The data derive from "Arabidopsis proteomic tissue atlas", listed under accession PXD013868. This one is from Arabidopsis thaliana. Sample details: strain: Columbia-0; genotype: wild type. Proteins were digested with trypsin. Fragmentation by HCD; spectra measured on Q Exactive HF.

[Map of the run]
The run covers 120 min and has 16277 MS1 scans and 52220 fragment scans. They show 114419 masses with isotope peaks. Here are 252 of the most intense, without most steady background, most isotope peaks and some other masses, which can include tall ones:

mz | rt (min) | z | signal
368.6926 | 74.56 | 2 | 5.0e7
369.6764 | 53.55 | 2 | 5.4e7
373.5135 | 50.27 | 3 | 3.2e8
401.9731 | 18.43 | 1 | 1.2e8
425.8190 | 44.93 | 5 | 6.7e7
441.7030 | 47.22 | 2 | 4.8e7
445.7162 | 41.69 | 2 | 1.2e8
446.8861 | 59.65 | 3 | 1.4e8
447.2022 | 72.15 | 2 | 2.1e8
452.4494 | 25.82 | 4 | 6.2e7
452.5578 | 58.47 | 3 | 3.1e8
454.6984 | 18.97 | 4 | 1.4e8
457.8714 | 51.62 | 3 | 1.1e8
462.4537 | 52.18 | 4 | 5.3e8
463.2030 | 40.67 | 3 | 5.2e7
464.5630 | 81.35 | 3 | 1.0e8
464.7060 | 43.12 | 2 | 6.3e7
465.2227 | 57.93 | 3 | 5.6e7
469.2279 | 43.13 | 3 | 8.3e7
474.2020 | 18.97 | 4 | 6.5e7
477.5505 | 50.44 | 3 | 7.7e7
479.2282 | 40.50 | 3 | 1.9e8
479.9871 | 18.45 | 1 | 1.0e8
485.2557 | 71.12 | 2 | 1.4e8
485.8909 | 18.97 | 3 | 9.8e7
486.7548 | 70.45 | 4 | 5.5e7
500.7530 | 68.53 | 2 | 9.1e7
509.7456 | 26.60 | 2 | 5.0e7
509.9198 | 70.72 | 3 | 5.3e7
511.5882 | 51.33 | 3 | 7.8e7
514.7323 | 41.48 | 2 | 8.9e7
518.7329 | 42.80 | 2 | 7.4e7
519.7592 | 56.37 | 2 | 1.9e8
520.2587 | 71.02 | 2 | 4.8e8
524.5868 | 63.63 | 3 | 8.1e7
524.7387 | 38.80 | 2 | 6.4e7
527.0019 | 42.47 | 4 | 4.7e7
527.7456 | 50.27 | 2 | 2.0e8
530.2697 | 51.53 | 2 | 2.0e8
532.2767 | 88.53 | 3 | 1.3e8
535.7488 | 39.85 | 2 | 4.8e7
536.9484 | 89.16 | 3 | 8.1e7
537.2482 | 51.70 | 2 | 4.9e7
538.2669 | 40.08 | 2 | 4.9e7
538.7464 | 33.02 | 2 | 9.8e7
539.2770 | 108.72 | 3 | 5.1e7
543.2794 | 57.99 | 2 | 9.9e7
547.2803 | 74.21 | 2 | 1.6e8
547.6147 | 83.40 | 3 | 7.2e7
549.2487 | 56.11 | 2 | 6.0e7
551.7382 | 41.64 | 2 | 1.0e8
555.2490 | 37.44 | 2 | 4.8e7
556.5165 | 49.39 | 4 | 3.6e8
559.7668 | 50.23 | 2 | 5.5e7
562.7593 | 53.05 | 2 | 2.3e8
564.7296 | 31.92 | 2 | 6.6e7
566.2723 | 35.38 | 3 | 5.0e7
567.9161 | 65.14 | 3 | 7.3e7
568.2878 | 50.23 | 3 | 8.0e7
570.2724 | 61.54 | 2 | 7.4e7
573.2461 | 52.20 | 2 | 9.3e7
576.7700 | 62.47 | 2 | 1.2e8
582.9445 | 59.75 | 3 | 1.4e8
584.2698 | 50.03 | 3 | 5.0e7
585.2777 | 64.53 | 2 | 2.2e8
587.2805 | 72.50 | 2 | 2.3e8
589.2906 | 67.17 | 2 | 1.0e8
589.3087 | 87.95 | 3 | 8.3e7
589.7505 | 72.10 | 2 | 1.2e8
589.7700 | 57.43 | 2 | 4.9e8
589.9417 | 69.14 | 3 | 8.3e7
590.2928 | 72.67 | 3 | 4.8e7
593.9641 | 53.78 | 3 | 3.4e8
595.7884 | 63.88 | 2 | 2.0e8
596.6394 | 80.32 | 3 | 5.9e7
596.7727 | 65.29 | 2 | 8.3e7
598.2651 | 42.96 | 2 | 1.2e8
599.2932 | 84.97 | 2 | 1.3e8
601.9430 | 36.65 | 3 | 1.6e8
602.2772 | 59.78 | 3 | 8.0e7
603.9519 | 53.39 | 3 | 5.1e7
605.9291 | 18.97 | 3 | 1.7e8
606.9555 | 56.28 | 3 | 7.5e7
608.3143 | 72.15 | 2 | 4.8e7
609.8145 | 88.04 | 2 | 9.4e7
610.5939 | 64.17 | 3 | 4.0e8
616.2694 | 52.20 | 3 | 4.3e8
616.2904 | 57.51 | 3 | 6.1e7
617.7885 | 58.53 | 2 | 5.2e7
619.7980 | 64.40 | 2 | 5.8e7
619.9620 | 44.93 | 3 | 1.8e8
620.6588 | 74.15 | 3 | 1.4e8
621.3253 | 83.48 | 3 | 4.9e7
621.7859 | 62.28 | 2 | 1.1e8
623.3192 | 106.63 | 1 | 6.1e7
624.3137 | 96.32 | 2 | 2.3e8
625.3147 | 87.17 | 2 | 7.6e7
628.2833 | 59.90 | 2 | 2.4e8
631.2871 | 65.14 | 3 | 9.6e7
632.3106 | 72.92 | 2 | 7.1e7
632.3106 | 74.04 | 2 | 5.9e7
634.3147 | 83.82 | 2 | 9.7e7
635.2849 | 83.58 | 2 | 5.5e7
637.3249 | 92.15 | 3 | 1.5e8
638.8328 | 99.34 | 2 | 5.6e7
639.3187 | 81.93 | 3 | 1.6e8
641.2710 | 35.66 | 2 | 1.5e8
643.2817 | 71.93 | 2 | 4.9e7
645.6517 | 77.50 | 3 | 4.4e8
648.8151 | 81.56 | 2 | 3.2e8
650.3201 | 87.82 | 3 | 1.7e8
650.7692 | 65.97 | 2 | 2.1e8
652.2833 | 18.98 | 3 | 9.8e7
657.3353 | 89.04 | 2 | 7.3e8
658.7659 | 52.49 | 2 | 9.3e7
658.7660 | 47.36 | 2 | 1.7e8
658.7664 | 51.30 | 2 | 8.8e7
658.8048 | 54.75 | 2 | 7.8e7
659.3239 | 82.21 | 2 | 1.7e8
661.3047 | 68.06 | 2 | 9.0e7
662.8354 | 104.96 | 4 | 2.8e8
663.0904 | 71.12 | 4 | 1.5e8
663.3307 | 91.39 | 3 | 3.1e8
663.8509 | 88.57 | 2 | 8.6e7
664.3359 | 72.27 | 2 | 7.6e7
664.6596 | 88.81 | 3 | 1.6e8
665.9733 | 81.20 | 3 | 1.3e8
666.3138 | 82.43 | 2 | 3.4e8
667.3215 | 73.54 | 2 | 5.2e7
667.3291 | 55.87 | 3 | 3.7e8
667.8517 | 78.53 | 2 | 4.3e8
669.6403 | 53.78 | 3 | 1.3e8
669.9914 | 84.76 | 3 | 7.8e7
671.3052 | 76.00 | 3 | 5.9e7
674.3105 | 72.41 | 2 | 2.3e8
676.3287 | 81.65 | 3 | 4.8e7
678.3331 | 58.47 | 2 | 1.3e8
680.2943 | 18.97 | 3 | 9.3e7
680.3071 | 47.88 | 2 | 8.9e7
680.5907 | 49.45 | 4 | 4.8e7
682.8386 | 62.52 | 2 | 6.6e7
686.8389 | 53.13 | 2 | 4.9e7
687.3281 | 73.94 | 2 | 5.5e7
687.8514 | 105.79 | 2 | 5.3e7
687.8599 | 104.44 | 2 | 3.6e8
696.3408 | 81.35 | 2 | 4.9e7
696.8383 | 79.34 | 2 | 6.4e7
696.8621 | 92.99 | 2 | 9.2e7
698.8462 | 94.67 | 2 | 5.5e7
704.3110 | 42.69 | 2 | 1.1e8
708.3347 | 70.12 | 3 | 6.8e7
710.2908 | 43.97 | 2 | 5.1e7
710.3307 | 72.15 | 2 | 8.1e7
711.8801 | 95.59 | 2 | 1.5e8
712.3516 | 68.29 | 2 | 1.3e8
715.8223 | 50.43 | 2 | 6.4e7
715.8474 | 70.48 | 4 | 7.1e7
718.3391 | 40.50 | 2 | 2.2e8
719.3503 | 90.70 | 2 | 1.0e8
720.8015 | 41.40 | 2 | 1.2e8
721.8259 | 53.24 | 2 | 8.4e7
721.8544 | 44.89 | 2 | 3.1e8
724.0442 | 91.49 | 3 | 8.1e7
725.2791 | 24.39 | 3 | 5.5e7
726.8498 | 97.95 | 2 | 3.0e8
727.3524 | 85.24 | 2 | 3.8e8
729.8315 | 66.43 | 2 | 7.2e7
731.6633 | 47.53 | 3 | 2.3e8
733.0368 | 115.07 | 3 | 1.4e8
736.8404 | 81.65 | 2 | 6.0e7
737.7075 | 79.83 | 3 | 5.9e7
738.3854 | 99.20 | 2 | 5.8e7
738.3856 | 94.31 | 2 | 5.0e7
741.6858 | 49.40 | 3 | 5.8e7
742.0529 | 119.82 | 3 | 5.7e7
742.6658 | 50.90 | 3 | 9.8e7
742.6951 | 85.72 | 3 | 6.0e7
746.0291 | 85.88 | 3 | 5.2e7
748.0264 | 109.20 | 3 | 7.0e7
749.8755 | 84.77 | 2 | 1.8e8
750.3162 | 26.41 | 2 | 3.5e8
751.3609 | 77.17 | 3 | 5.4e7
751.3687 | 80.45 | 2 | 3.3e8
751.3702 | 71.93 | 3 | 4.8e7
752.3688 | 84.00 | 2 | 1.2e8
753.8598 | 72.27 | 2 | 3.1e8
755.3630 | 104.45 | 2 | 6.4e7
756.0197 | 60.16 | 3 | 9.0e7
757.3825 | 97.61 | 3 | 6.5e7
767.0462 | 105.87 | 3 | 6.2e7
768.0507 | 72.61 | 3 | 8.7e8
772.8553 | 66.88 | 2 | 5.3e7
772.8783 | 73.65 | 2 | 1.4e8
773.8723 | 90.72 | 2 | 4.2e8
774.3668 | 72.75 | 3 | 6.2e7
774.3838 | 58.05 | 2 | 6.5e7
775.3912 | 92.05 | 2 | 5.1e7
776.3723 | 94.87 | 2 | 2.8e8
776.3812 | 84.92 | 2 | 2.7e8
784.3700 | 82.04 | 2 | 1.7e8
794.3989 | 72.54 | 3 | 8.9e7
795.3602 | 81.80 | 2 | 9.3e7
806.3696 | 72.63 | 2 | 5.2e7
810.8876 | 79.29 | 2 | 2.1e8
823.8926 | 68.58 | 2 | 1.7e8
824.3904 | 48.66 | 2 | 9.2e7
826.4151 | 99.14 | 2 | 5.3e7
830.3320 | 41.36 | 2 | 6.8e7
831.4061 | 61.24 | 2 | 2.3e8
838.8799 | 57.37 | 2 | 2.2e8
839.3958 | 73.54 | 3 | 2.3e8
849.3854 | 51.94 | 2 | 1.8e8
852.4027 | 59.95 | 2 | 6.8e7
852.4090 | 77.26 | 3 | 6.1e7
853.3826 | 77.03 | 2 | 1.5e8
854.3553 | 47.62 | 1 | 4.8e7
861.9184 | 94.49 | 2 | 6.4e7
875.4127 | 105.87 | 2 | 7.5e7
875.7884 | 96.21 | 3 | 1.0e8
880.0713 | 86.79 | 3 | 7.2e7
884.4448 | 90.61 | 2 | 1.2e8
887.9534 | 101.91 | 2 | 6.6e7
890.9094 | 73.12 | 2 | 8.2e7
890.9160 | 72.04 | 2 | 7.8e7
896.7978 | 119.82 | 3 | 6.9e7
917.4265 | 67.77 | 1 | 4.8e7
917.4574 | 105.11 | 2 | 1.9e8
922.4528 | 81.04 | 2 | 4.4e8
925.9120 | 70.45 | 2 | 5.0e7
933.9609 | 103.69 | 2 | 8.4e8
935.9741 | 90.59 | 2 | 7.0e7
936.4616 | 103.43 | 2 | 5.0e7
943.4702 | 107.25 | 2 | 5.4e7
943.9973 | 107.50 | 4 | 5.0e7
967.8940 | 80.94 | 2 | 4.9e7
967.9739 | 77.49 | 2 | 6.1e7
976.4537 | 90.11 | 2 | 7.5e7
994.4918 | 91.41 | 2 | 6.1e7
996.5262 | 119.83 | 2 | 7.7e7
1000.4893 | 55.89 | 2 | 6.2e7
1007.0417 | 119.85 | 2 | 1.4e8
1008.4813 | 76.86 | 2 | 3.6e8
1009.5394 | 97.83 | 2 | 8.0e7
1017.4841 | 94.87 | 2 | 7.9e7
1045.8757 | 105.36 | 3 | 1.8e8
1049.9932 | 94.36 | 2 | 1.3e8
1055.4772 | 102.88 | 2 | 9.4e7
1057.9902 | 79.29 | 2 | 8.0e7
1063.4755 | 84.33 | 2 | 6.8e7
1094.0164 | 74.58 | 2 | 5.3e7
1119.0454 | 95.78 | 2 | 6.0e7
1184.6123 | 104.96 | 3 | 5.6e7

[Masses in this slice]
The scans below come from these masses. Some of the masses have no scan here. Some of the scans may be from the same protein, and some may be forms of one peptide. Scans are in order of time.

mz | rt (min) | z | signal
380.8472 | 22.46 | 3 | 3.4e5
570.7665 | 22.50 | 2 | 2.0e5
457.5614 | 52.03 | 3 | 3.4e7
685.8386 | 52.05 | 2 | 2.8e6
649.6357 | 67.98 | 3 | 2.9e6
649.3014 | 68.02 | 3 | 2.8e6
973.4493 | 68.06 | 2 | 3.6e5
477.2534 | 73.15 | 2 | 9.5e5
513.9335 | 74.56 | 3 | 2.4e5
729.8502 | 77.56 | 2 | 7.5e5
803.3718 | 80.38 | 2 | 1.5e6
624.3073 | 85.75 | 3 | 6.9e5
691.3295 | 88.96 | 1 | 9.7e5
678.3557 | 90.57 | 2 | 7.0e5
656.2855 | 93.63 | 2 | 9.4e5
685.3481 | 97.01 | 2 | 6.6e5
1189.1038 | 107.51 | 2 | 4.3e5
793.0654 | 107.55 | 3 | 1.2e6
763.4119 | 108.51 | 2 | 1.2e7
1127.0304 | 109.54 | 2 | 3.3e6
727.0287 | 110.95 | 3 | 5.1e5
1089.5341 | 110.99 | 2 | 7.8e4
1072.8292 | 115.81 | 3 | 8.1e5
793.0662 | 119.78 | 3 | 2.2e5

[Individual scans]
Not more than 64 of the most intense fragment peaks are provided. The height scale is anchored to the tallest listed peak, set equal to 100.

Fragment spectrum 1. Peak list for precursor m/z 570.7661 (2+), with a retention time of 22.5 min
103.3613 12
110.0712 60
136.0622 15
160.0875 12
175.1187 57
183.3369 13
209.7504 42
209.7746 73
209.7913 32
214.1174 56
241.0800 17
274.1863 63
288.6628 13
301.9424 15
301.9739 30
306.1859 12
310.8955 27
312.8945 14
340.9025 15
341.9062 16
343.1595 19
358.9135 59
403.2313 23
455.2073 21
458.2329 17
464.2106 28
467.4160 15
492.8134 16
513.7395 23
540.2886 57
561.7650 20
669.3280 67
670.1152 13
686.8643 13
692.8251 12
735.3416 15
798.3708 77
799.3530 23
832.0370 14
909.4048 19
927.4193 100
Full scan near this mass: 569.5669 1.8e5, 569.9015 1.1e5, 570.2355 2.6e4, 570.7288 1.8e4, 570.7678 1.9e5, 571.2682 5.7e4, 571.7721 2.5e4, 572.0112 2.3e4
Best candidate: GGVEEEHEVR
Certainty: secure, 99%
From: hypothetical protein (AT9943_LOCUS18126, A0A7G2F4I4)
Ion assignments: 110.0712 (Imm-H) | 175.1187 (y1) | 214.1174 (b3) | 274.1863 (y2) | 343.1595 (b4) | 403.2313 (y3) | 455.2073 (y7-H2O^2+) | 464.2106 (y7^2+) | 513.7395 (y8^2+) | 540.2886 (y4) | 561.7650 (p-H2O^2+) | 669.3280 (y5) | 798.3708 (y6) | 909.4048 (y7-H2O) | 927.4193 (y7)

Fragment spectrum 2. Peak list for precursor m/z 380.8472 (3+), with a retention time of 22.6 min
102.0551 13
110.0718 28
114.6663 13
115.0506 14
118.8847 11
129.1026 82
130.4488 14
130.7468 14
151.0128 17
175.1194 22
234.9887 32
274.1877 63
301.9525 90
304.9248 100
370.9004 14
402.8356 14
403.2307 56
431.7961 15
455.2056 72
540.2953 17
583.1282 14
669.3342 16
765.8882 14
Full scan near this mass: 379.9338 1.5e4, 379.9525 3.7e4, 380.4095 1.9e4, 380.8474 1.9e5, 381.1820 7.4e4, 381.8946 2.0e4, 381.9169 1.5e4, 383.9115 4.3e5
The same neutral mass as scan 1, in a different charge state and at about the same time. Shared peaks include that scan's y1, y2, y3, y4 and y5.
Best candidate: GGVEEEHEVR
Certainty: secure, 99%
From: hypothetical protein (AT9943_LOCUS18126, A0A7G2F4I4)
Ion assignments: 102.0551 (Imm-E) | 110.0718 (Imm-H) | 115.0506 (b2) | 175.1194 (y1) | 274.1877 (y2) | 403.2307 (y3) | 455.2056 (y7-H2O^2+) | 540.2953 (y4) | 669.3342 (y5)

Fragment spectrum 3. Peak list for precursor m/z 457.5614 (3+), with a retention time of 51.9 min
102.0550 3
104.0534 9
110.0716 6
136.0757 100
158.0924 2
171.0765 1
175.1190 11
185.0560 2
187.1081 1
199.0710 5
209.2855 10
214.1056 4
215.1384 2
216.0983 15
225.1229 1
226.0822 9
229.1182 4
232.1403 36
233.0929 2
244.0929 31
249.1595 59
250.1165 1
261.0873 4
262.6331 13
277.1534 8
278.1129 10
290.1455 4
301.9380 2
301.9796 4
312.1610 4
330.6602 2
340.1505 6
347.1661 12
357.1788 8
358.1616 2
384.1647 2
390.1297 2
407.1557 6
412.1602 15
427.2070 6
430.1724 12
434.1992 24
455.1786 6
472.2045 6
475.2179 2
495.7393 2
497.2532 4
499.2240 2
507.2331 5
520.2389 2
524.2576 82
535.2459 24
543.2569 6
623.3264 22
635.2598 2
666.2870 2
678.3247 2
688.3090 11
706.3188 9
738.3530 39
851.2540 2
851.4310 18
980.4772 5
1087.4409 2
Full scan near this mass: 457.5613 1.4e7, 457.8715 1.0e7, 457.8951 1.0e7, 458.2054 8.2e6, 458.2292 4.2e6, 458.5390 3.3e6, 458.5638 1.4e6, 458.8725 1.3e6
Best candidate: LYNEIDVPHDR
Certainty: secure, 99%
From: transaldolase (At1g12230, F4IC59)
Ion assignments: 102.0550 (Imm-E) | 110.0716 (Imm-H) | 136.0757 (Imm-Y) | 158.0924 (y1-NH3) | 175.1190 (y1) | 214.1056 (y3^2+) | 216.0983 (int(NE-CO)) | 226.0822 (int(NE-H2O)) | 229.1182 (int(ID)) | 244.0929 (int(NE)) | 249.1595 (a2) | 250.1165 (int(YN-CO)) | 262.6331 (y4^2+) | 277.1534 (b2) | 278.1129 (int(YN)) | 290.1455 (y2) | 340.1505 (int(EID-H2O)) | 357.1788 (int(NEI)) | 358.1616 (int(EID)) | 407.1557 (int(YNE)) | 427.2070 (y3) | 472.2045 (int(NEID)) | 507.2331 (y4-NH3) | 520.2389 (b4) | 524.2576 (y4) | 623.3264 (y5) | 738.3530 (y6) | 851.4310 (y7) | 980.4772 (y8)
Probable co-eluting peptide: EYHIYMTSDGR [z=3] - 232.1403 (y2) | 347.1661 (y3) | 430.1724 (b3) | 434.1992 (y4) | 535.2459 (y5) | 543.2569 (b4) | 666.2870 (y6) | 706.3188 (b5)

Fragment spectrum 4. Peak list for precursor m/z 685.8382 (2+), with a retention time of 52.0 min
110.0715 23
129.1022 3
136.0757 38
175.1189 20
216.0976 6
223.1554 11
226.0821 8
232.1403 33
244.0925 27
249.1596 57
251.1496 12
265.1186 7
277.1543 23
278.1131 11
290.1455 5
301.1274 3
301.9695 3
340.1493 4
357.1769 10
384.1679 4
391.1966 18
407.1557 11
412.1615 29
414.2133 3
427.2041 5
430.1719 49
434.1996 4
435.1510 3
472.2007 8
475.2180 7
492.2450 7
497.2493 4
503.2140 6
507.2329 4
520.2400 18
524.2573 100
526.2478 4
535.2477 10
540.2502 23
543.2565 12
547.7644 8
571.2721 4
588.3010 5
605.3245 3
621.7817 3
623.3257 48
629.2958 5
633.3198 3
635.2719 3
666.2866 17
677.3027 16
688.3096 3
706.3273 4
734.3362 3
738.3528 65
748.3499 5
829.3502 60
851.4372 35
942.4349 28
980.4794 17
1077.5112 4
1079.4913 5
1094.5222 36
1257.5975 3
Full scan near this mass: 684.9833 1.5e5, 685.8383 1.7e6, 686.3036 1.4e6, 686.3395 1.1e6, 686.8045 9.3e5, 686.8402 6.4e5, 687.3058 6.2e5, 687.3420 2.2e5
Same neutral mass as scan 3, in a different charge state and at about the same time. Shared peaks include that scan's y1, y2, y3, y4, y5, y6, y7 and y8.
Best candidate: LYNEIDVPHDR
Certainty: secure, 99%
From: transaldolase (At1g12230, F4IC59)
Ion assignments: 110.0715 (Imm-H) | 136.0757 (Imm-Y) | 175.1189 (y1) | 216.0976 (int(NE-CO)) | 226.0821 (int(NE-H2O)) | 244.0925 (int(NE)) | 249.1596 (a2) | 277.1543 (b2) | 278.1131 (int(YN)) | 290.1455 (y2) | 357.1769 (int(NEI)) | 391.1966 (b3) | 407.1557 (int(YNE)) | 427.2041 (y3) | 472.2007 (int(NEID)) | 492.2450 (a4) | 503.2140 (b4-NH3) | 507.2329 (y4-NH3) | 520.2400 (b4) | 524.2573 (y4) | 547.7644 (y9^2+) | 605.3245 (a5) | 623.3257 (y5) | 629.2958 (y10^2+) | 633.3198 (b5) | 738.3528 (y6) | 748.3499 (b6) | 851.4372 (y7) | 980.4794 (y8) | 1094.5222 (y9)
Probable co-eluting peptide: EYHIYMTSDGR [z=2] - 232.1403 (y2) | 430.1719 (b3) | 434.1996 (y4) | 535.2477 (y5) | 543.2565 (b4) | 666.2866 (y6) | 829.3502 (y7) | 942.4349 (y8) | 1079.4913 (y9)

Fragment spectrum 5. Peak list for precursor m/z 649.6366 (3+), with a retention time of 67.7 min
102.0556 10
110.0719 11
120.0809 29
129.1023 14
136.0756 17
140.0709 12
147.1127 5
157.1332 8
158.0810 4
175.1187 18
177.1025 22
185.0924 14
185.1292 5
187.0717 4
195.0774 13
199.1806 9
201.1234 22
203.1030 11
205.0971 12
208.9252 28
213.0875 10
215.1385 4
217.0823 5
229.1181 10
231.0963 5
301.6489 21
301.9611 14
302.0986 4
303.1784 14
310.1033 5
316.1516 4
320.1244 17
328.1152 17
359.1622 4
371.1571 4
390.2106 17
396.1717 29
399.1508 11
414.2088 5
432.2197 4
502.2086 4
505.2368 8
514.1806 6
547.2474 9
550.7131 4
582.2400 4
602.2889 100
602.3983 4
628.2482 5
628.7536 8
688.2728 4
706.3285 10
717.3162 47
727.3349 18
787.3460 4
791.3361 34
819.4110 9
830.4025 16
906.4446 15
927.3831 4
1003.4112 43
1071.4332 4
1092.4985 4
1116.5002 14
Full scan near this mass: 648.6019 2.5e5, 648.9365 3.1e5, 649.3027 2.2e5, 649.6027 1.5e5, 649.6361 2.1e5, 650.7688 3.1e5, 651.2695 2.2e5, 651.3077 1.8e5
Best candidate: GQYHDSVTDIIDPDQSR isolated at M+1
Certainty: secure, 99%
From: Ras-related protein RABG2 (RABG2, Q9SJ11)
Ion assignments: 110.0719 (Imm-H) | 136.0756 (Imm-Y) | 175.1187 (y1) | 301.6489 (y5^2+) | 316.1516 (int(VTD)) | 328.1152 (int(DPD)) | 359.1622 (y6^2+) | 390.2106 (y3) | 502.2086 (b9^2+) | 505.2368 (y4) | 602.2889 (y5) | 688.2728 (b6) | 717.3162 (y6) | 787.3460 (b7) | 830.4025 (y7) | 1003.4112 (b9) | 1116.5002 (b10)

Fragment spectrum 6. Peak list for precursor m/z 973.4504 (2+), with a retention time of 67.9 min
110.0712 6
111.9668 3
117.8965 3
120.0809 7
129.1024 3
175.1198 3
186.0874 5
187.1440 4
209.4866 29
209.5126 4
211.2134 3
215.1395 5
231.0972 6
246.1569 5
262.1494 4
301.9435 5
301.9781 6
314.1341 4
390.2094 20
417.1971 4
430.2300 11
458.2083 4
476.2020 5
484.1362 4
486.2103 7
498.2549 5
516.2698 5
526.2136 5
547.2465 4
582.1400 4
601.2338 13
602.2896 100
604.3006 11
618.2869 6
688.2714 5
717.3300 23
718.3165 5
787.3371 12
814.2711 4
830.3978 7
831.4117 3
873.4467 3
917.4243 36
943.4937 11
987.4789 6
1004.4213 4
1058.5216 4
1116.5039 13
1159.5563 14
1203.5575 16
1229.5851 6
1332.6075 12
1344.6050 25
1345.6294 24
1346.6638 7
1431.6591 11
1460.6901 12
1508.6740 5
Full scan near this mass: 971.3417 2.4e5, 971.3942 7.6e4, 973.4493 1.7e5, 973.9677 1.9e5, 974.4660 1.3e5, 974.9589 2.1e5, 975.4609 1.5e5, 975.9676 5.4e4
Best candidate: GQYHDSVTDIIDPDQSR
Certainty: secure, 99%
From: Ras-related protein RABG2 (RABG2, Q9SJ11)
Ion assignments: 110.0712 (Imm-H) | 175.1198 (y1) | 186.0874 (b2) | 262.1494 (y2) | 390.2094 (y3) | 486.2103 (b4) | 601.2338 (b5) | 602.2896 (y5) | 688.2714 (b6) | 717.3300 (y6) | 787.3371 (b7) | 830.3978 (y7) | 943.4937 (y8) | 1058.5216 (y9) | 1116.5039 (b10) | 1159.5563 (y10) | 1229.5851 (b11) | 1344.6050 (b12) | 1460.6901 (y13)

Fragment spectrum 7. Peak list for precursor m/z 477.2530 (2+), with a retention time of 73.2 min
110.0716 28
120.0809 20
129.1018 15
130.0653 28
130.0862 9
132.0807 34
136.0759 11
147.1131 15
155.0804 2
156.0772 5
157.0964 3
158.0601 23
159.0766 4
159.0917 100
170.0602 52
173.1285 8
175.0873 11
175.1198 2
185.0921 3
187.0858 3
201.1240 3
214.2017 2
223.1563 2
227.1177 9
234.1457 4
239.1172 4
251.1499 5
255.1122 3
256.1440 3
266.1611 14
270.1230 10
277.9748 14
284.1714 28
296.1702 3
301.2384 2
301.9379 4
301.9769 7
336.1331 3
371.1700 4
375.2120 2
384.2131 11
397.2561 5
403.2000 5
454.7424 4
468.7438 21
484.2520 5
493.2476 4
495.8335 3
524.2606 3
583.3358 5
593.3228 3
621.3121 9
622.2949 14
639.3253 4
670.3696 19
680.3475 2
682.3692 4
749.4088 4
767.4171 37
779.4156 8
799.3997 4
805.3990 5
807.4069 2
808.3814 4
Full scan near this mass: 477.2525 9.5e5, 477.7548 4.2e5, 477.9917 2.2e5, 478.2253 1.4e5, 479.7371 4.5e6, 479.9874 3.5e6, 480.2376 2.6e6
Best candidate: WPSWLHK
Certainty: secure, 99%
From: UDP-glucose:glycoprotein glucosyltransferase (UGGT, Q0WL80)
Ion assignments: 110.0716 (Imm-H) | 129.1018 (y1-H2O) | 130.0862 (y1-NH3) | 147.1131 (y1) | 157.0964 (int(PS-CO)) | 159.0917 (Imm-W) | 185.0921 (int(PS)) | 223.1563 (int(LH-CO)) | 251.1499 (int(LH)) | 256.1440 (a2) | 266.1611 (y2-H2O) | 284.1714 (y2) | 371.1700 (b3) | 375.2120 (y6-H2O^2+) | 384.2131 (y6^2+) | 397.2561 (y3) | 468.7438 (p-NH3^2+) | 484.2520 (int(PSWL)) | 524.2606 (int(SWLH)) | 583.3358 (y4) | 621.3121 (int(PSWLH)) | 670.3696 (y5) | 749.4088 (y6-H2O) | 767.4171 (y6)

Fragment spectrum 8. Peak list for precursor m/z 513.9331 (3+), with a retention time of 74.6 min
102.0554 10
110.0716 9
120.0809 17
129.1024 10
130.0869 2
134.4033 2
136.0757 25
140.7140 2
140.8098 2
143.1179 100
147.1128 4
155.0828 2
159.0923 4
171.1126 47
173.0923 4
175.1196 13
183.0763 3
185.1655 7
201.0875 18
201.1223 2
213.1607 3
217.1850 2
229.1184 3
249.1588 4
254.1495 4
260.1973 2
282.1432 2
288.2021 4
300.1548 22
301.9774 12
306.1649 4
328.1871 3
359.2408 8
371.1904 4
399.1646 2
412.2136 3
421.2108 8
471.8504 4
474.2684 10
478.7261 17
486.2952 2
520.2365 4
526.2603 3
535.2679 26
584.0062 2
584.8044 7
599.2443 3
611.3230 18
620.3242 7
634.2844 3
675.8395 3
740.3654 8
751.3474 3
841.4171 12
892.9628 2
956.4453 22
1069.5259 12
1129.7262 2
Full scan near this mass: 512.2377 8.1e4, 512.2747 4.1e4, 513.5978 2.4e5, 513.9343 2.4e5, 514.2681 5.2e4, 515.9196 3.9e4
Best candidate: GLEAVLDTEHDAIR isolated at M+1
Certainty: secure, 99%
From: Long-chain-alcohol oxidase FAO3 (FAO3, Q9LW56)
Ion assignments: 102.0554 (Imm-E) | 110.0716 (Imm-H) | 143.1179 (a2) | 171.1126 (b2) | 173.0923 (int(EA-CO)) | 175.1196 (y1) | 183.0763 (int(EA-H2O)) | 185.1655 (int(VL-CO)) | 201.0875 (int(EA)) | 201.1223 (int(LD-CO)) | 213.1607 (int(VL)) | 229.1184 (int(LD)) | 282.1432 (b3-H2O) | 288.2021 (y2) | 300.1548 (b3) | 306.1649 (y5^2+) | 328.1871 (int(VLD)) | 359.2408 (y3) | 371.1904 (b4) | 412.2136 (y7-H2O^2+) | 421.2108 (y7^2+) | 474.2684 (y4) | 478.7261 (y8^2+) | 526.2603 (y9-H2O^2+) | 535.2679 (y9^2+) | 584.8044 (y10^2+) | 611.3230 (y5) | 620.3242 (y11^2+) | 675.8395 (y12-H2O^2+) | 740.3654 (y6) | 841.4171 (y7) | 956.4453 (y8) | 1069.5259 (y9)

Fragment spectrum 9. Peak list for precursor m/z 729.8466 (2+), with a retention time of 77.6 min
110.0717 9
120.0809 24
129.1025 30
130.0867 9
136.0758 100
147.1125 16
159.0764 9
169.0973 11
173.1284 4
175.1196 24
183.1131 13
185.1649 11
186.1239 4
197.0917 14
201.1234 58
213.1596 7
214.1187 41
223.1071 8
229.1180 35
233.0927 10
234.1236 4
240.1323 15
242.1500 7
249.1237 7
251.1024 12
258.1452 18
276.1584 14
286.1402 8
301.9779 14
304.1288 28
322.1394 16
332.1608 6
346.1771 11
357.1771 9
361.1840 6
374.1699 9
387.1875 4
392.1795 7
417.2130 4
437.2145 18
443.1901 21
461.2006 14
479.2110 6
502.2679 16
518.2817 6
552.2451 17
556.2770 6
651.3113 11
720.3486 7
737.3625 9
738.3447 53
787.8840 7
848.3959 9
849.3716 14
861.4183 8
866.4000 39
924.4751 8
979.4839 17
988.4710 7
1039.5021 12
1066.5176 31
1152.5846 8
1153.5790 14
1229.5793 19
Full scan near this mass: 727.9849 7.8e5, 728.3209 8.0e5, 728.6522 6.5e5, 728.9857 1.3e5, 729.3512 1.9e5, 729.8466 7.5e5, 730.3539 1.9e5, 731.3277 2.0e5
Best candidate: EVYSLQSVDFDR isolated at M+1
Certainty: secure, 99%
From: Uncharacterized protein (At4g24175, A0A178V1T8)
Ion assignments: 120.0809 (Imm-F) | 136.0758 (Imm-Y) | 175.1196 (y1) | 201.1234 (a2) | 223.1071 (int(YS-CO)) | 229.1180 (b2) | 233.0927 (int(YS-H2O)) | 242.1500 (int(LQ)) | 251.1024 (int(YS)) | 374.1699 (b3-H2O) | 392.1795 (b3) | 437.2145 (y3) | 461.2006 (b4-H2O) | 479.2110 (b4) | 552.2451 (y4) | 651.3113 (y5) | 720.3486 (b6) | 738.3447 (y6) | 848.3959 (y7-H2O) | 849.3716 (y7-NH3) | 866.4000 (y7) | 979.4839 (y8) | 1066.5176 (y9) | 1229.5793 (y10)

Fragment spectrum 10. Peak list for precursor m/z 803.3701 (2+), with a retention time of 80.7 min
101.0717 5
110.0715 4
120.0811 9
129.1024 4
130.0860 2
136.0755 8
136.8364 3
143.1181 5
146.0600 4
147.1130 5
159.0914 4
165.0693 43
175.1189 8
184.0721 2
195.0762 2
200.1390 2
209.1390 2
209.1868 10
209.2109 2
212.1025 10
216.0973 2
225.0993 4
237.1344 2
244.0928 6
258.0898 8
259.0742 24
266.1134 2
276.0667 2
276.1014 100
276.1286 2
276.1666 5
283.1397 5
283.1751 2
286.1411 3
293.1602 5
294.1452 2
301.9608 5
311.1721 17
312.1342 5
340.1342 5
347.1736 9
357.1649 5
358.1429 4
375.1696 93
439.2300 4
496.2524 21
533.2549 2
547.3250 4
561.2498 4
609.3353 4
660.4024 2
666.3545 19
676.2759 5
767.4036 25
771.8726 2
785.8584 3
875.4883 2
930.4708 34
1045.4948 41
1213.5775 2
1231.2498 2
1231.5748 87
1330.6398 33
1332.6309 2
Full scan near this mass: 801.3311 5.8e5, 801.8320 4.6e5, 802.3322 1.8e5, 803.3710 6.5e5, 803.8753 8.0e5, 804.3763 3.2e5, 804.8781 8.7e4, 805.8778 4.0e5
Best candidate: M[Oxidation]QVWDYTGLGYTR
Certainty: secure, 99%
From: Ubiquinone biosynthesis monooxygenase COQ6, mitochondrial (COQ6, A0A5S9XFA2)
Ion assignments: 101.0717 (Imm-Q) | 136.0755 (Imm-Y) | 159.0914 (Imm-W) | 175.1189 (y1) | 212.1025 (b2-CH4SO) | 258.0898 (b2-H2O) | 259.0742 (b2-NH3) | 276.1014 (b2) | 276.1666 (y2) | 311.1721 (b3-CH4SO) | 347.1736 (a3) | 358.1429 (b3-NH3) | 375.1696 (b3) | 439.2300 (y3) | 496.2524 (y4) | 533.2549 (a4) | 561.2498 (b4) | 609.3353 (y5) | 666.3545 (y6) | 676.2759 (b5) | 767.4036 (y7) | 930.4708 (y8) | 1045.4948 (y9) | 1231.5748 (y10) | 1330.6398 (y11)

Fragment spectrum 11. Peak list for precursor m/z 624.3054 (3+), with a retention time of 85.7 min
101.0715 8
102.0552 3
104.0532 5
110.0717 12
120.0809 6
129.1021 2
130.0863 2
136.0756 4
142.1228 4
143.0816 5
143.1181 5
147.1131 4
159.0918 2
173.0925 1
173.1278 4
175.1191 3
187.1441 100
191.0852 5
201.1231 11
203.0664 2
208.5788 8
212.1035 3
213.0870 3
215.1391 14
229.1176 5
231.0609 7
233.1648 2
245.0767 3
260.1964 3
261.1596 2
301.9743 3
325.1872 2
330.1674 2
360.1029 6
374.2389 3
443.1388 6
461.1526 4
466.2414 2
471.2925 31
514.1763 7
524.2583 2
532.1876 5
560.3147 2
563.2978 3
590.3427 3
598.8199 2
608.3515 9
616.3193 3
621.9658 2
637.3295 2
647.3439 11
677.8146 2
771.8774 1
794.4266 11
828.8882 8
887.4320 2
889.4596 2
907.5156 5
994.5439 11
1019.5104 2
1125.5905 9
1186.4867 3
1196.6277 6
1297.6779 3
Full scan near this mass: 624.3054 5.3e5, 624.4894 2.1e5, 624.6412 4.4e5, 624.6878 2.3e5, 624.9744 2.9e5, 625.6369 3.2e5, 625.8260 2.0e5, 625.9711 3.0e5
Best candidate: TIDDETAMSLWHPNLK
Certainty: secure, 99%
From: Probable fructokinase-2 (At1g06030, Q9LNE3) (or a close relative)
Ion assignments: 102.0552 (Imm-E) | 104.0532 (Imm-M) | 110.0717 (Imm-H) | 129.1021 (y1-H2O) | 130.0863 (y1-NH3) | 147.1131 (y1) | 159.0918 (Imm-W) | 173.0925 (int(TA)) | 173.1278 (int(SL-CO)) | 187.1441 (a2) | 201.1231 (int(SL)) | 203.0664 (int(DD-CO)) | 212.1035 (int(PN)) | 215.1391 (b2) | 229.1176 (int(ID)) | 231.0609 (int(DD)) | 245.0767 (int(DE)) | 260.1964 (y2) | 325.1872 (int(PNL)) | 330.1674 (b3) | 360.1029 (int(DDE)) | 374.2389 (y3) | 461.1526 (int(DDET)) | 471.2925 (y4) | 524.2583 (int(SLWH)) | 563.2978 (y9^2+) | 598.8199 (y10^2+) | 608.3515 (y5) | 794.4266 (y6) | 828.8882 (y14^2+) | 907.5156 (y7) | 994.5439 (y8) | 1125.5905 (y9) | 1196.6277 (y10) | 1297.6779 (y11)

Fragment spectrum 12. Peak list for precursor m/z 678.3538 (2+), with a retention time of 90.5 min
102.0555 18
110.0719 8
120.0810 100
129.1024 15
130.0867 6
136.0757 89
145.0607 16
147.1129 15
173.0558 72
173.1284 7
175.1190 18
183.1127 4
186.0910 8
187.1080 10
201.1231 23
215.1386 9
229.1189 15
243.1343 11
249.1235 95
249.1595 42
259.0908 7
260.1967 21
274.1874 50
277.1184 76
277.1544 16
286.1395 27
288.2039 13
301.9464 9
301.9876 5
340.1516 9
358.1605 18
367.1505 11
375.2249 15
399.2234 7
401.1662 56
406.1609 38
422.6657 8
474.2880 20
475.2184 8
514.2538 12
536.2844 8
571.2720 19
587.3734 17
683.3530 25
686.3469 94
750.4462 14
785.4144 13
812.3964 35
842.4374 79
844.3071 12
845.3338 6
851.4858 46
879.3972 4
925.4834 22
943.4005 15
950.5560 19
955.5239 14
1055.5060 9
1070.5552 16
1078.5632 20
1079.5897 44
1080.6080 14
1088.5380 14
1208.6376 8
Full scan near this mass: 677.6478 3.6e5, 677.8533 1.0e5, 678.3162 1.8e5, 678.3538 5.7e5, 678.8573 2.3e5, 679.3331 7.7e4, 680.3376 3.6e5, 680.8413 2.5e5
Best candidate: FEEVTYIVDLK
Certainty: probable, 90%
From: Sterol carrier protein 2 (SCP2, Q9FMN0)
Ion assignments: 102.0555 (Imm-E) | 120.0810 (Imm-F) | 129.1024 (y1-H2O) | 130.0867 (y1-NH3) | 136.0757 (Imm-Y) | 147.1129 (y1) | 249.1235 (a2) | 260.1967 (y2) | 277.1184 (b2) | 340.1516 (int(EEV-H2O)) | 358.1605 (int(EEV)) | 375.2249 (y3) | 406.1609 (b3) | 474.2880 (y4) | 587.3734 (y5) | 750.4462 (y6) | 851.4858 (y7) | 950.5560 (y8) | 1079.5897 (y9) | 1208.6376 (y10)

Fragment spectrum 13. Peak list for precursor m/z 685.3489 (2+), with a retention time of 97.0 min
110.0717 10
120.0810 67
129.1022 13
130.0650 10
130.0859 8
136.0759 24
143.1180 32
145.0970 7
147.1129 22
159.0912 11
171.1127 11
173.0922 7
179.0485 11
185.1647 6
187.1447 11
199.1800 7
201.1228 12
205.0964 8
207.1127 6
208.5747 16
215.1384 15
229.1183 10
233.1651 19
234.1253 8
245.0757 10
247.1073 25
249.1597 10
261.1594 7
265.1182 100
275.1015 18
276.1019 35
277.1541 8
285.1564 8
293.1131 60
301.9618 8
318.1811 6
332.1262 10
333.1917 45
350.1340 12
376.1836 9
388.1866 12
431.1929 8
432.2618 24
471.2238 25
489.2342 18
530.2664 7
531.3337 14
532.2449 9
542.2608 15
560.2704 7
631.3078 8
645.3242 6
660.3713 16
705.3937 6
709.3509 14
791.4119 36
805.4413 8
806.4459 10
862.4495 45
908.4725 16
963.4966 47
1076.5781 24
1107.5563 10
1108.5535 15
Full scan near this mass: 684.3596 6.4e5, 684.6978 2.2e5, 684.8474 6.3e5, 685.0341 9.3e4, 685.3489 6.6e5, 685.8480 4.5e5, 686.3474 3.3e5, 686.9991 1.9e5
Best candidate: EYLTAMEVVWK isolated at M+1
Certainty: secure, 99%
From: Long-chain-alcohol oxidase FAO3 (FAO3, Q9LW56)
Ion assignments: 129.1022 (y1-H2O) | 130.0859 (y1-NH3) | 136.0759 (Imm-Y) | 145.0970 (int(TA-CO)) | 147.1129 (y1) | 159.0912 (Imm-W) | 173.0922 (int(TA)) | 187.1447 (int(LT-CO)) | 201.1228 (int(EV-CO)) | 215.1384 (int(LT)) | 229.1183 (int(EV)) | 249.1597 (int(YL-CO)) | 265.1182 (a2) | 275.1015 (b2-H2O) | 277.1541 (int(YL)) | 293.1131 (b2) | 332.1262 (int(AME)) | 333.1917 (y2) | 388.1866 (b3-H2O) | 431.1929 (int(AMEV)) | 432.2618 (y3) | 489.2342 (b4-H2O) | 531.3337 (y4) | 560.2704 (b5-H2O) | 660.3713 (y5) | 791.4119 (y6) | 862.4495 (y7) | 963.4966 (y8) | 1076.5781 (y9)

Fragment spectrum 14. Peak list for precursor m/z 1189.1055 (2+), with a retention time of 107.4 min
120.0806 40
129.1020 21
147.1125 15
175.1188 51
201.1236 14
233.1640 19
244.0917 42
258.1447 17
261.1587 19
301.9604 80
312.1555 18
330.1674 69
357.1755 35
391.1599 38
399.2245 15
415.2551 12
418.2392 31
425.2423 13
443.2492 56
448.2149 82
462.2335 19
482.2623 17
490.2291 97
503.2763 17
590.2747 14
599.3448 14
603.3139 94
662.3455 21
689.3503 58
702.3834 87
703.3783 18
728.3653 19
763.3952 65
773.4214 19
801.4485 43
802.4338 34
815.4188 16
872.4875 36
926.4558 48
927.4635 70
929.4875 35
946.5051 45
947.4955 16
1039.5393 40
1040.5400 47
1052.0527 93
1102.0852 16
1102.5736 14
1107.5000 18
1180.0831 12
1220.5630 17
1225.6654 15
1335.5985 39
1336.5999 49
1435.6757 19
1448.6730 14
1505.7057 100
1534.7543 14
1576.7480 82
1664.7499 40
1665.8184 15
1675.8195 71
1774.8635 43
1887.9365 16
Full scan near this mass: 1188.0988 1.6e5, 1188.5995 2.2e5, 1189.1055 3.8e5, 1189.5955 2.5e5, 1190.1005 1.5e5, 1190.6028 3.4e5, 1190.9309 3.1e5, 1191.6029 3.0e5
Best candidate: GADFVIVVAGLDLSQETEDKDR
Certainty: probable, 90%
From: Probable beta-D-xylosidase 6 (BXL6, Q9LXA8)
Ion assignments: 120.0806 (Imm-F) | 175.1188 (y1) | 244.0917 (b3) | 357.1755 (int(AGLD)) | 391.1599 (b4) | 399.2245 (int(GLDL)) | 418.2392 (y3) | 462.2335 (a5) | 490.2291 (b5) | 603.3139 (b6) | 702.3834 (b7) | 801.4485 (b8) | 872.4875 (b9) | 1107.5000 (y9) | 1180.0831 (p-H2O^2+) | 1220.5630 (y10) | 1335.5985 (y11) | 1448.6730 (y12) | 1505.7057 (y13) | 1576.7480 (y14) | 1675.8195 (y15) | 1774.8635 (y16) | 1887.9365 (y17)
Probable co-eluting peptide: LSELLGVEVVM[Oxidation]ANDSIGEEVQK [z=2] - 147.1125 (y1) | 201.1236 (b2) | 330.1674 (b3) | 443.2492 (b4) | 802.4338 (y7) | 1336.5999 (y12) | 1435.6757 (y13)

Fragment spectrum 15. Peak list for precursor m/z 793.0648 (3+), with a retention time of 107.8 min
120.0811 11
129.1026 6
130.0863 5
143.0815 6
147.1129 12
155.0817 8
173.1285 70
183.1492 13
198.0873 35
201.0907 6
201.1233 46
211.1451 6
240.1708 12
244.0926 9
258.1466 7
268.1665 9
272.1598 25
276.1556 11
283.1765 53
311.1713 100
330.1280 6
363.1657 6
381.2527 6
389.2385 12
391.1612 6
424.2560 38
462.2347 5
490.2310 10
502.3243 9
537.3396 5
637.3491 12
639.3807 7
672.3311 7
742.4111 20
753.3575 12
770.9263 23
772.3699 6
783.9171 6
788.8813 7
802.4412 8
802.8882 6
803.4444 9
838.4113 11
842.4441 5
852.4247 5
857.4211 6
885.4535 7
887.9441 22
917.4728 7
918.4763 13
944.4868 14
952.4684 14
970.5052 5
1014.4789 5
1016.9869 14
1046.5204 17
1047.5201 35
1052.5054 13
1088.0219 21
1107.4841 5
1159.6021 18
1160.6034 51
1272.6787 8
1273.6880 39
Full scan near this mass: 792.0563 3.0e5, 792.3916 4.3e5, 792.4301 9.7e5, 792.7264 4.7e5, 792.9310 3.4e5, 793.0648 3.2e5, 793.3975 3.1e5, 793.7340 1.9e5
The same neutral mass as scan 14, at another charge and at about the same time. The peaks in common include that scan's b3, b4, b5 and y9.
Best candidate: GADFVIVVAGLDLSQETEDKDR
Certainty: probable, 90%
From: Probable beta-D-xylosidase 6 (BXL6, Q9LXA8)
Ion assignments: 120.0811 (Imm-F) | 244.0926 (b3) | 363.1657 (a4) | 391.1612 (b4) | 462.2347 (a5) | 490.2310 (b5) | 753.3575 (y13^2+) | 788.8813 (y14^2+) | 838.4113 (y15^2+) | 887.9441 (y16^2+) | 944.4868 (y17^2+) | 1107.4841 (y9)

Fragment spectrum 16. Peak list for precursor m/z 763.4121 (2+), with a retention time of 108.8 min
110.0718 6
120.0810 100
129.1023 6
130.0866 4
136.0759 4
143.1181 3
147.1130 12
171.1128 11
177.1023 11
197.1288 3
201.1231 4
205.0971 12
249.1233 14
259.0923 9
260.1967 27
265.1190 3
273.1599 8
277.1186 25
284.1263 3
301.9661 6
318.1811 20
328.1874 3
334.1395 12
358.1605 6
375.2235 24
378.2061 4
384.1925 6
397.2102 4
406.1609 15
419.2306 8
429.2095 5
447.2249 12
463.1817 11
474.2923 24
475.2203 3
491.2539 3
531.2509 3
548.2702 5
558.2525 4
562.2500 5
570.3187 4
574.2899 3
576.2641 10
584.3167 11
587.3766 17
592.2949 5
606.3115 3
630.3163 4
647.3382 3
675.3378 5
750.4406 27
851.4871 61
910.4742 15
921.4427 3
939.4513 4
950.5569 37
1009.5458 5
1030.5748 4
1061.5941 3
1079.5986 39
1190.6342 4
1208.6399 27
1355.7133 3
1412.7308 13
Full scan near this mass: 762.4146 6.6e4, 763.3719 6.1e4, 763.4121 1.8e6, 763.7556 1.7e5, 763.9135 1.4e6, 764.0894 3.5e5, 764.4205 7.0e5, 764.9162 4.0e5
Relative to scan 12, this peptide measures about 170.12 Da heavier. Recurring here: scan 12's y3, y4, y5, y6, y7, y8, y9 and y10. Shifted by that mass: scan 12's b2 to 447.2249 (b4 here), b3 to 576.2641 (b5 here).
Best candidate: LGFEEVTYIVDLK
Certainty: secure, 99%
From: Sterol carrier protein 2 (SCP2, Q9FMN0)
Ion assignments: 120.0810 (Imm-F) | 129.1023 (y1-H2O) | 130.0866 (y1-NH3) | 136.0759 (Imm-Y) | 143.1181 (a2) | 147.1130 (y1) | 171.1128 (b2) | 177.1023 (int(GF-CO)) | 201.1231 (int(VT)) | 205.0971 (int(GF)) | 249.1233 (int(FE-CO)) | 259.0923 (int(EE)) | 260.1967 (y2) | 265.1190 (int(TY)) | 277.1186 (int(FE)) | 318.1811 (b3) | 328.1874 (int(IVD)) | 334.1395 (int(GFE)) | 358.1605 (int(EEV)) | 375.2235 (y3) | 406.1609 (int(FEE)) | 419.2306 (a4) | 429.2095 (b4-H2O) | 447.2249 (b4) | 463.1817 (int(GFEE)) | 474.2923 (y4) | 491.2539 (int(YIVD)) | 548.2702 (a5) | 558.2525 (b5-H2O) | 576.2641 (b5) | 587.3766 (y5) | 647.3382 (a6) | 675.3378 (b6) | 750.4406 (y6) | 851.4871 (y7) | 921.4427 (b8-H2O) | 939.4513 (b8) | 950.5569 (y8) | 1061.5941 (y9-H2O) | 1079.5986 (y9) | 1190.6342 (y10-H2O) | 1208.6399 (y10) | 1355.7133 (y11) | 1412.7308 (y12)

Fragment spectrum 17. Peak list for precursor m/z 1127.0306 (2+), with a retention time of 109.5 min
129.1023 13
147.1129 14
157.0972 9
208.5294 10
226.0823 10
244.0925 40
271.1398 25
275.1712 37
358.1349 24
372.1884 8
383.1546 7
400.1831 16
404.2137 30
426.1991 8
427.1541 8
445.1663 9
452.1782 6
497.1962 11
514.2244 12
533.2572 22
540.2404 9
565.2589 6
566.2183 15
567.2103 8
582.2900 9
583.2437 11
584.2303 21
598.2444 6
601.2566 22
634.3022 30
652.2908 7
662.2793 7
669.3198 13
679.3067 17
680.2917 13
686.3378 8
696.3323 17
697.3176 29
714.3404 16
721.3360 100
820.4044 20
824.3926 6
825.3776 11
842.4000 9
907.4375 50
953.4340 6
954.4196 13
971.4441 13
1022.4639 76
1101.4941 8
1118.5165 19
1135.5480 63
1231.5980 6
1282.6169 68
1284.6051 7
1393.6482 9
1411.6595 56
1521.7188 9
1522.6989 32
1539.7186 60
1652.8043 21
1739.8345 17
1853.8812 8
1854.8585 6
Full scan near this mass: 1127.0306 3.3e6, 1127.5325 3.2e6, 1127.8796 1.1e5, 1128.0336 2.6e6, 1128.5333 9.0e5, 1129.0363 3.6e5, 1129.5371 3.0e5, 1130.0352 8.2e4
Best candidate: GVNENSIQEFLDSVSTEEGAK
Certainty: secure, 99%
From: Long-chain-alcohol oxidase FAO3 (FAO3, Q9LW56)
Ion assignments: 129.1023 (a2) | 147.1129 (y1) | 157.0972 (b2) | 226.0823 (int(NE-H2O)) | 244.0925 (int(NE)) | 271.1398 (b3) | 275.1712 (y3) | 358.1349 (int(NEN)) | 372.1884 (a4) | 383.1546 (b4-NH3) | 400.1831 (b4) | 404.2137 (y4) | 445.1663 (int(NENS)) | 497.1962 (b5-NH3) | 514.2244 (b5) | 533.2572 (y5) | 583.2437 (b6-H2O) | 584.2303 (b6-NH3) | 601.2566 (b6) | 634.3022 (y6) | 696.3323 (b7-H2O) | 697.3176 (b7-NH3) | 714.3404 (b7) | 721.3360 (y7) | 820.4044 (y8) | 824.3926 (b8-H2O) | 825.3776 (b8-NH3) | 842.4000 (b8) | 907.4375 (y9) | 953.4340 (b9-H2O) | 954.4196 (b9-NH3) | 971.4441 (b9) | 1022.4639 (y10) | 1101.4941 (b10-NH3) | 1118.5165 (b10) | 1135.5480 (y11) | 1231.5980 (b11) | 1282.6169 (y12) | 1393.6482 (y13-H2O) | 1411.6595 (y13) | 1521.7188 (y14-H2O) | 1522.6989 (y14-NH3) | 1539.7186 (y14) | 1652.8043 (y15) | 1739.8345 (y16) | 1853.8812 (y17)

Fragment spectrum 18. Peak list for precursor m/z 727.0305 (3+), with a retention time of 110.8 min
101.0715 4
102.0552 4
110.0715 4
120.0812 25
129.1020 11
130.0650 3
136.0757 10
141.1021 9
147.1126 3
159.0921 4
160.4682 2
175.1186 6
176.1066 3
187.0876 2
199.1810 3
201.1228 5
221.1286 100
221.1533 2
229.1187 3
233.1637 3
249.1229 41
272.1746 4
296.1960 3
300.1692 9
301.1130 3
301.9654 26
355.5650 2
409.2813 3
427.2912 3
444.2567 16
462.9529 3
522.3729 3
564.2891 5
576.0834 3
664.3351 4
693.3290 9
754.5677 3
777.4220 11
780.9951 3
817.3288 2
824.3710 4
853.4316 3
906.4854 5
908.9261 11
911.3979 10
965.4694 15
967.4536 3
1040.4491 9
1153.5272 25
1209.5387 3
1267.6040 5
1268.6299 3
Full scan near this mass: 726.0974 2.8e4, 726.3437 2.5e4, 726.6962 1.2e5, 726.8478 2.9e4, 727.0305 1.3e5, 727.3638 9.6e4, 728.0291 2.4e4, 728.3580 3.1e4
Best candidate: TFLGQDLHLLESMEFNQR isolated at M+1
Certainty: secure, 99%
From: UDP-glucose:glycoprotein glucosyltransferase (UGGT, Q0WL80)
Ion assignments: 101.0715 (Imm-Q) | 102.0552 (Imm-E) | 110.0715 (Imm-H) | 120.0812 (Imm-F) | 175.1186 (y1) | 201.1228 (int(DL-CO)) | 221.1286 (a2) | 229.1187 (int(DL)) | 249.1229 (b2) | 301.1130 (int(GQD)) | 564.2891 (y4) | 693.3290 (y5) | 824.3710 (y6) | 908.9261 (y15^2+) | 911.3979 (y7) | 965.4694 (y16^2+) | 1040.4491 (y8) | 1153.5272 (y9)

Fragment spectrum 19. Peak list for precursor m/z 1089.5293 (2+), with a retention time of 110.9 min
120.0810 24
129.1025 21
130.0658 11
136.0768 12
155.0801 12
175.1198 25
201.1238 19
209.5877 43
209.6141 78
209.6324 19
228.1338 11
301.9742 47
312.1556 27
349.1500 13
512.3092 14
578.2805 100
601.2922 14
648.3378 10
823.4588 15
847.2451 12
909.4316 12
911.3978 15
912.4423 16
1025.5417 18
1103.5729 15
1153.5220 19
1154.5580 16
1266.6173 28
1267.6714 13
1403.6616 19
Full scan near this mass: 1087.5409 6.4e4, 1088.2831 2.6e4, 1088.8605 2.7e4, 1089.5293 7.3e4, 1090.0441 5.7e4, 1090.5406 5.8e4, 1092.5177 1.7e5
Best candidate: TFLGQDLHLLESMEFNQR
Certainty: probable, 90%
From: UDP-glucose:glycoprotein glucosyltransferase (UGGT, Q0WL80)
Ion assignments: 120.0810 (Imm-F) | 175.1198 (y1) | 911.3978 (y7) | 912.4423 (b8) | 1025.5417 (b9) | 1153.5220 (y9) | 1266.6173 (y10) | 1267.6714 (b11) | 1403.6616 (y11)

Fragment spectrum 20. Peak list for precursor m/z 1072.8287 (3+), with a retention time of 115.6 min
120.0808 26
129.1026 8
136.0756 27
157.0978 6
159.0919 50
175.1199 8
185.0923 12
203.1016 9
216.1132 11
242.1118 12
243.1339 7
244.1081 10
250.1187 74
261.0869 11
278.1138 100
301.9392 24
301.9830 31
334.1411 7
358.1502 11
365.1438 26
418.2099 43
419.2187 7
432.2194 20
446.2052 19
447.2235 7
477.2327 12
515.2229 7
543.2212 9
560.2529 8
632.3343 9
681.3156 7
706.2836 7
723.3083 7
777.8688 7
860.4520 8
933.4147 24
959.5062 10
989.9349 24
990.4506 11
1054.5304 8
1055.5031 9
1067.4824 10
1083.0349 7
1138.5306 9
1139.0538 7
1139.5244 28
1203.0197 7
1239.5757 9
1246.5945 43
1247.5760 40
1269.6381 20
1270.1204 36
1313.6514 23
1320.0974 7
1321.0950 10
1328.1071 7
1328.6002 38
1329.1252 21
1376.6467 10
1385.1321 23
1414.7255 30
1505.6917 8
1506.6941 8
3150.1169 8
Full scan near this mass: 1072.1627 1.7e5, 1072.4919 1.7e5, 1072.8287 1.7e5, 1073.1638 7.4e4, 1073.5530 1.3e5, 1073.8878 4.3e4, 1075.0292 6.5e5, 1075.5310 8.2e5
Best candidate: TTGWNYSQNAIIC[Carbamidomethyl]TVEHTAENYTAWQR isolated at M+2
Certainty: secure, 99%
From: Ubiquinone biosynthesis monooxygenase COQ6, mitochondrial (COQ6, A0A5S9XFA2)
Ion assignments: 136.0756 (Imm-Y) | 159.0919 (Imm-W) | 175.1199 (y1) | 185.0923 (b2-H2O) | 203.1016 (b2) | 242.1118 (b3-H2O) | 358.1502 (int(GWN)) | 418.2099 (a4) | 446.2052 (b4) | 543.2212 (b5-NH3) | 560.2529 (b5) | 706.2836 (b6-NH3) | 723.3083 (b6) | 933.4147 (y15^2+) | 1067.4824 (y8) | 1138.5306 (y9) | 1139.0538 (y19^2+) | 1139.5244 (y9 13C) | 1239.5757 (y10) | 1246.5945 (y21^2+) | 1328.1071 (b23^2+) | 1328.6002 (b23^2+ 13C) | 1376.6467 (y11) | 1385.1321 (y23^2+) | 1505.6917 (y12) | 1506.6941 (y25^2+)

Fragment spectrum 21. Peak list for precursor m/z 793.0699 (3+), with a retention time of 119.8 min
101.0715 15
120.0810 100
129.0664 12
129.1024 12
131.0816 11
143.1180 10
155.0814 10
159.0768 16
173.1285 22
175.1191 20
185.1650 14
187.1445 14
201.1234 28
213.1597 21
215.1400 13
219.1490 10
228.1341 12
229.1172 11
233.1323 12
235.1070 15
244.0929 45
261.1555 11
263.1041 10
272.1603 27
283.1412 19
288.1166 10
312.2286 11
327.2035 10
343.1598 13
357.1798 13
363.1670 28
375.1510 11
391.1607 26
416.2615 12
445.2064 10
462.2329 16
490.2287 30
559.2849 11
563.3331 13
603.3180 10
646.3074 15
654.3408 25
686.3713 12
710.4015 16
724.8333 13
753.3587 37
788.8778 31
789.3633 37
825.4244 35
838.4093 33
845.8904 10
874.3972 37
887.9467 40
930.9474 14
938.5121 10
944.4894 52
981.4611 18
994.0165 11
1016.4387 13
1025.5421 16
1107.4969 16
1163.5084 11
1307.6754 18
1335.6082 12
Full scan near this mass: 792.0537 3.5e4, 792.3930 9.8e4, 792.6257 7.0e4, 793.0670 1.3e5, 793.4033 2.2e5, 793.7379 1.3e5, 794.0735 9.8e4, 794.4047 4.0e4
The same neutral mass as scan 14, in a different charge state, but 12 min later. Recurring here: scan 14's b3, b4, b5, b6, y1, y9 and y11.
Best candidate: GADFVIVVAGLDLSQETEDKDR
Certainty: secure, 99%
From: Probable beta-D-xylosidase 6 (BXL6, Q9LXA8)
Ion assignments: 101.0715 (a2) | 120.0810 (Imm-F) | 129.0664 (b2) | 173.1285 (int(LS-CO)) | 175.1191 (y1) | 185.1650 (int(VI-CO)) | 201.1234 (int(LS)) | 213.1597 (int(VI)) | 228.1341 (int(VAG)) | 229.1172 (int(LD)) | 235.1070 (int(DF-CO)) | 244.0929 (b3) | 263.1041 (int(DF)) | 312.2286 (int(VIV)) | 327.2035 (int(VVAG)) | 357.1798 (int(AGLD)) | 363.1670 (a4) | 391.1607 (b4) | 462.2329 (a5) | 490.2287 (b5) | 603.3180 (b6) | 753.3587 (y13^2+) | 788.8778 (y14^2+) | 838.4093 (y15^2+) | 874.3972 (y7-H2O) | 887.9467 (y16^2+) | 944.4894 (y17^2+) | 994.0165 (y18^2+) | 1107.4969 (y9) | 1335.6082 (y11)
Probable co-eluting peptide: SAISTADIANDFTLGIEGEVFSFSHC[Carbamidomethyl]HNK [z=4] - 159.0768 (b2) | 261.1555 (y2) | 272.1603 (b3) | 646.3074 (b7) | 1016.4387 (y8) | 1163.5084 (y9)

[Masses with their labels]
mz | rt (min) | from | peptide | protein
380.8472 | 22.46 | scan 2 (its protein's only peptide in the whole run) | GGVEEEHEVR | hypothetical protein (A0A7G2F4I4) (rests on one peptide)
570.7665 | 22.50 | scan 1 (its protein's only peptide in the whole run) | GGVEEEHEVR | hypothetical protein (A0A7G2F4I4) (rests on one peptide)
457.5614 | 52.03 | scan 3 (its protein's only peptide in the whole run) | LYNEIDVPHDR | transaldolase (F4IC59) (rests on one peptide)
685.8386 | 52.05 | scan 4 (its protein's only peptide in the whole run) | LYNEIDVPHDR | transaldolase (F4IC59) (rests on one peptide)
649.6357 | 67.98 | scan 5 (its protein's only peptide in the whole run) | GQYHDSVTDIIDPDQSR isolated at M+1 | RABG2 (rests on one peptide)
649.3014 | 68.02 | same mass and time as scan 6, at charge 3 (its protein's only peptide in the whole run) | GQYHDSVTDIIDPDQSR | RABG2 (rests on one peptide)
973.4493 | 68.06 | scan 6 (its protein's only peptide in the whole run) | GQYHDSVTDIIDPDQSR | RABG2 (rests on one peptide)
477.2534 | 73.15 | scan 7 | WPSWLHK | UGGT
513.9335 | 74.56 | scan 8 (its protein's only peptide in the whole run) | GLEAVLDTEHDAIR isolated at M+1 | FAO3 (rests on one peptide)
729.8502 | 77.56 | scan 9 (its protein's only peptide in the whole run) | EVYSLQSVDFDR isolated at M+1 | Uncharacterized protein (A0A178V1T8) (rests on one peptide)
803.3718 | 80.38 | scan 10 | M[Oxidation]QVWDYTGLGYTR | COQ6
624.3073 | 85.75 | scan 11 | TIDDETAMSLWHPNLK | At1g06030 (or a close relative)
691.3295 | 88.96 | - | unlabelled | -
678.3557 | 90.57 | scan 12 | FEEVTYIVDLK | SCP2
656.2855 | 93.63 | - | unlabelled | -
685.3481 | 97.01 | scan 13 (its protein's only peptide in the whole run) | EYLTAMEVVWK isolated at M+1 | FAO3 (rests on one peptide)
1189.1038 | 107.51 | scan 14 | GADFVIVVAGLDLSQETEDKDR | BXL6
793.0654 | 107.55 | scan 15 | GADFVIVVAGLDLSQETEDKDR | BXL6
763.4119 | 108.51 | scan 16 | LGFEEVTYIVDLK | SCP2
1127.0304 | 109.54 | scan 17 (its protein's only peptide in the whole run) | GVNENSIQEFLDSVSTEEGAK | FAO3 (rests on one peptide)
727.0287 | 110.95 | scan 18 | TFLGQDLHLLESMEFNQR isolated at M+1 | UGGT
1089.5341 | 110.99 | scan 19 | TFLGQDLHLLESMEFNQR | UGGT
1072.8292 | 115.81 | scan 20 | TTGWNYSQNAIIC[Carbamidomethyl]TVEHTAENYTAWQR isolated at M+2 | COQ6
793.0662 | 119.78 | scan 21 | GADFVIVVAGLDLSQETEDKDR | BXL6

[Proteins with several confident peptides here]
- Scans 7, 18 and 19: 2 peptides of UDP-glucose:glycoprotein glucosyltransferase (UGGT, Q0WL80). These scans cover residues 928-945 and 1366-1372 of its 1613 residues.
- Scans 8, 13 and 17: 3 peptides of Long-chain-alcohol oxidase FAO3 (FAO3, Q9LW56). These scans cover residues 217-230, 340-350 and 644-664 of its 746 residues.
- Scans 10 and 20: 2 peptides of Ubiquinone biosynthesis monooxygenase COQ6, mitochondrial (COQ6, A0A5S9XFA2). These scans cover residues 139-151 and 256-282 of its 507 residues.
- Scans 12 and 16: 2 peptides of Sterol carrier protein 2 (SCP2, Q9FMN0). These scans cover residues 44-56 of its 123 residues.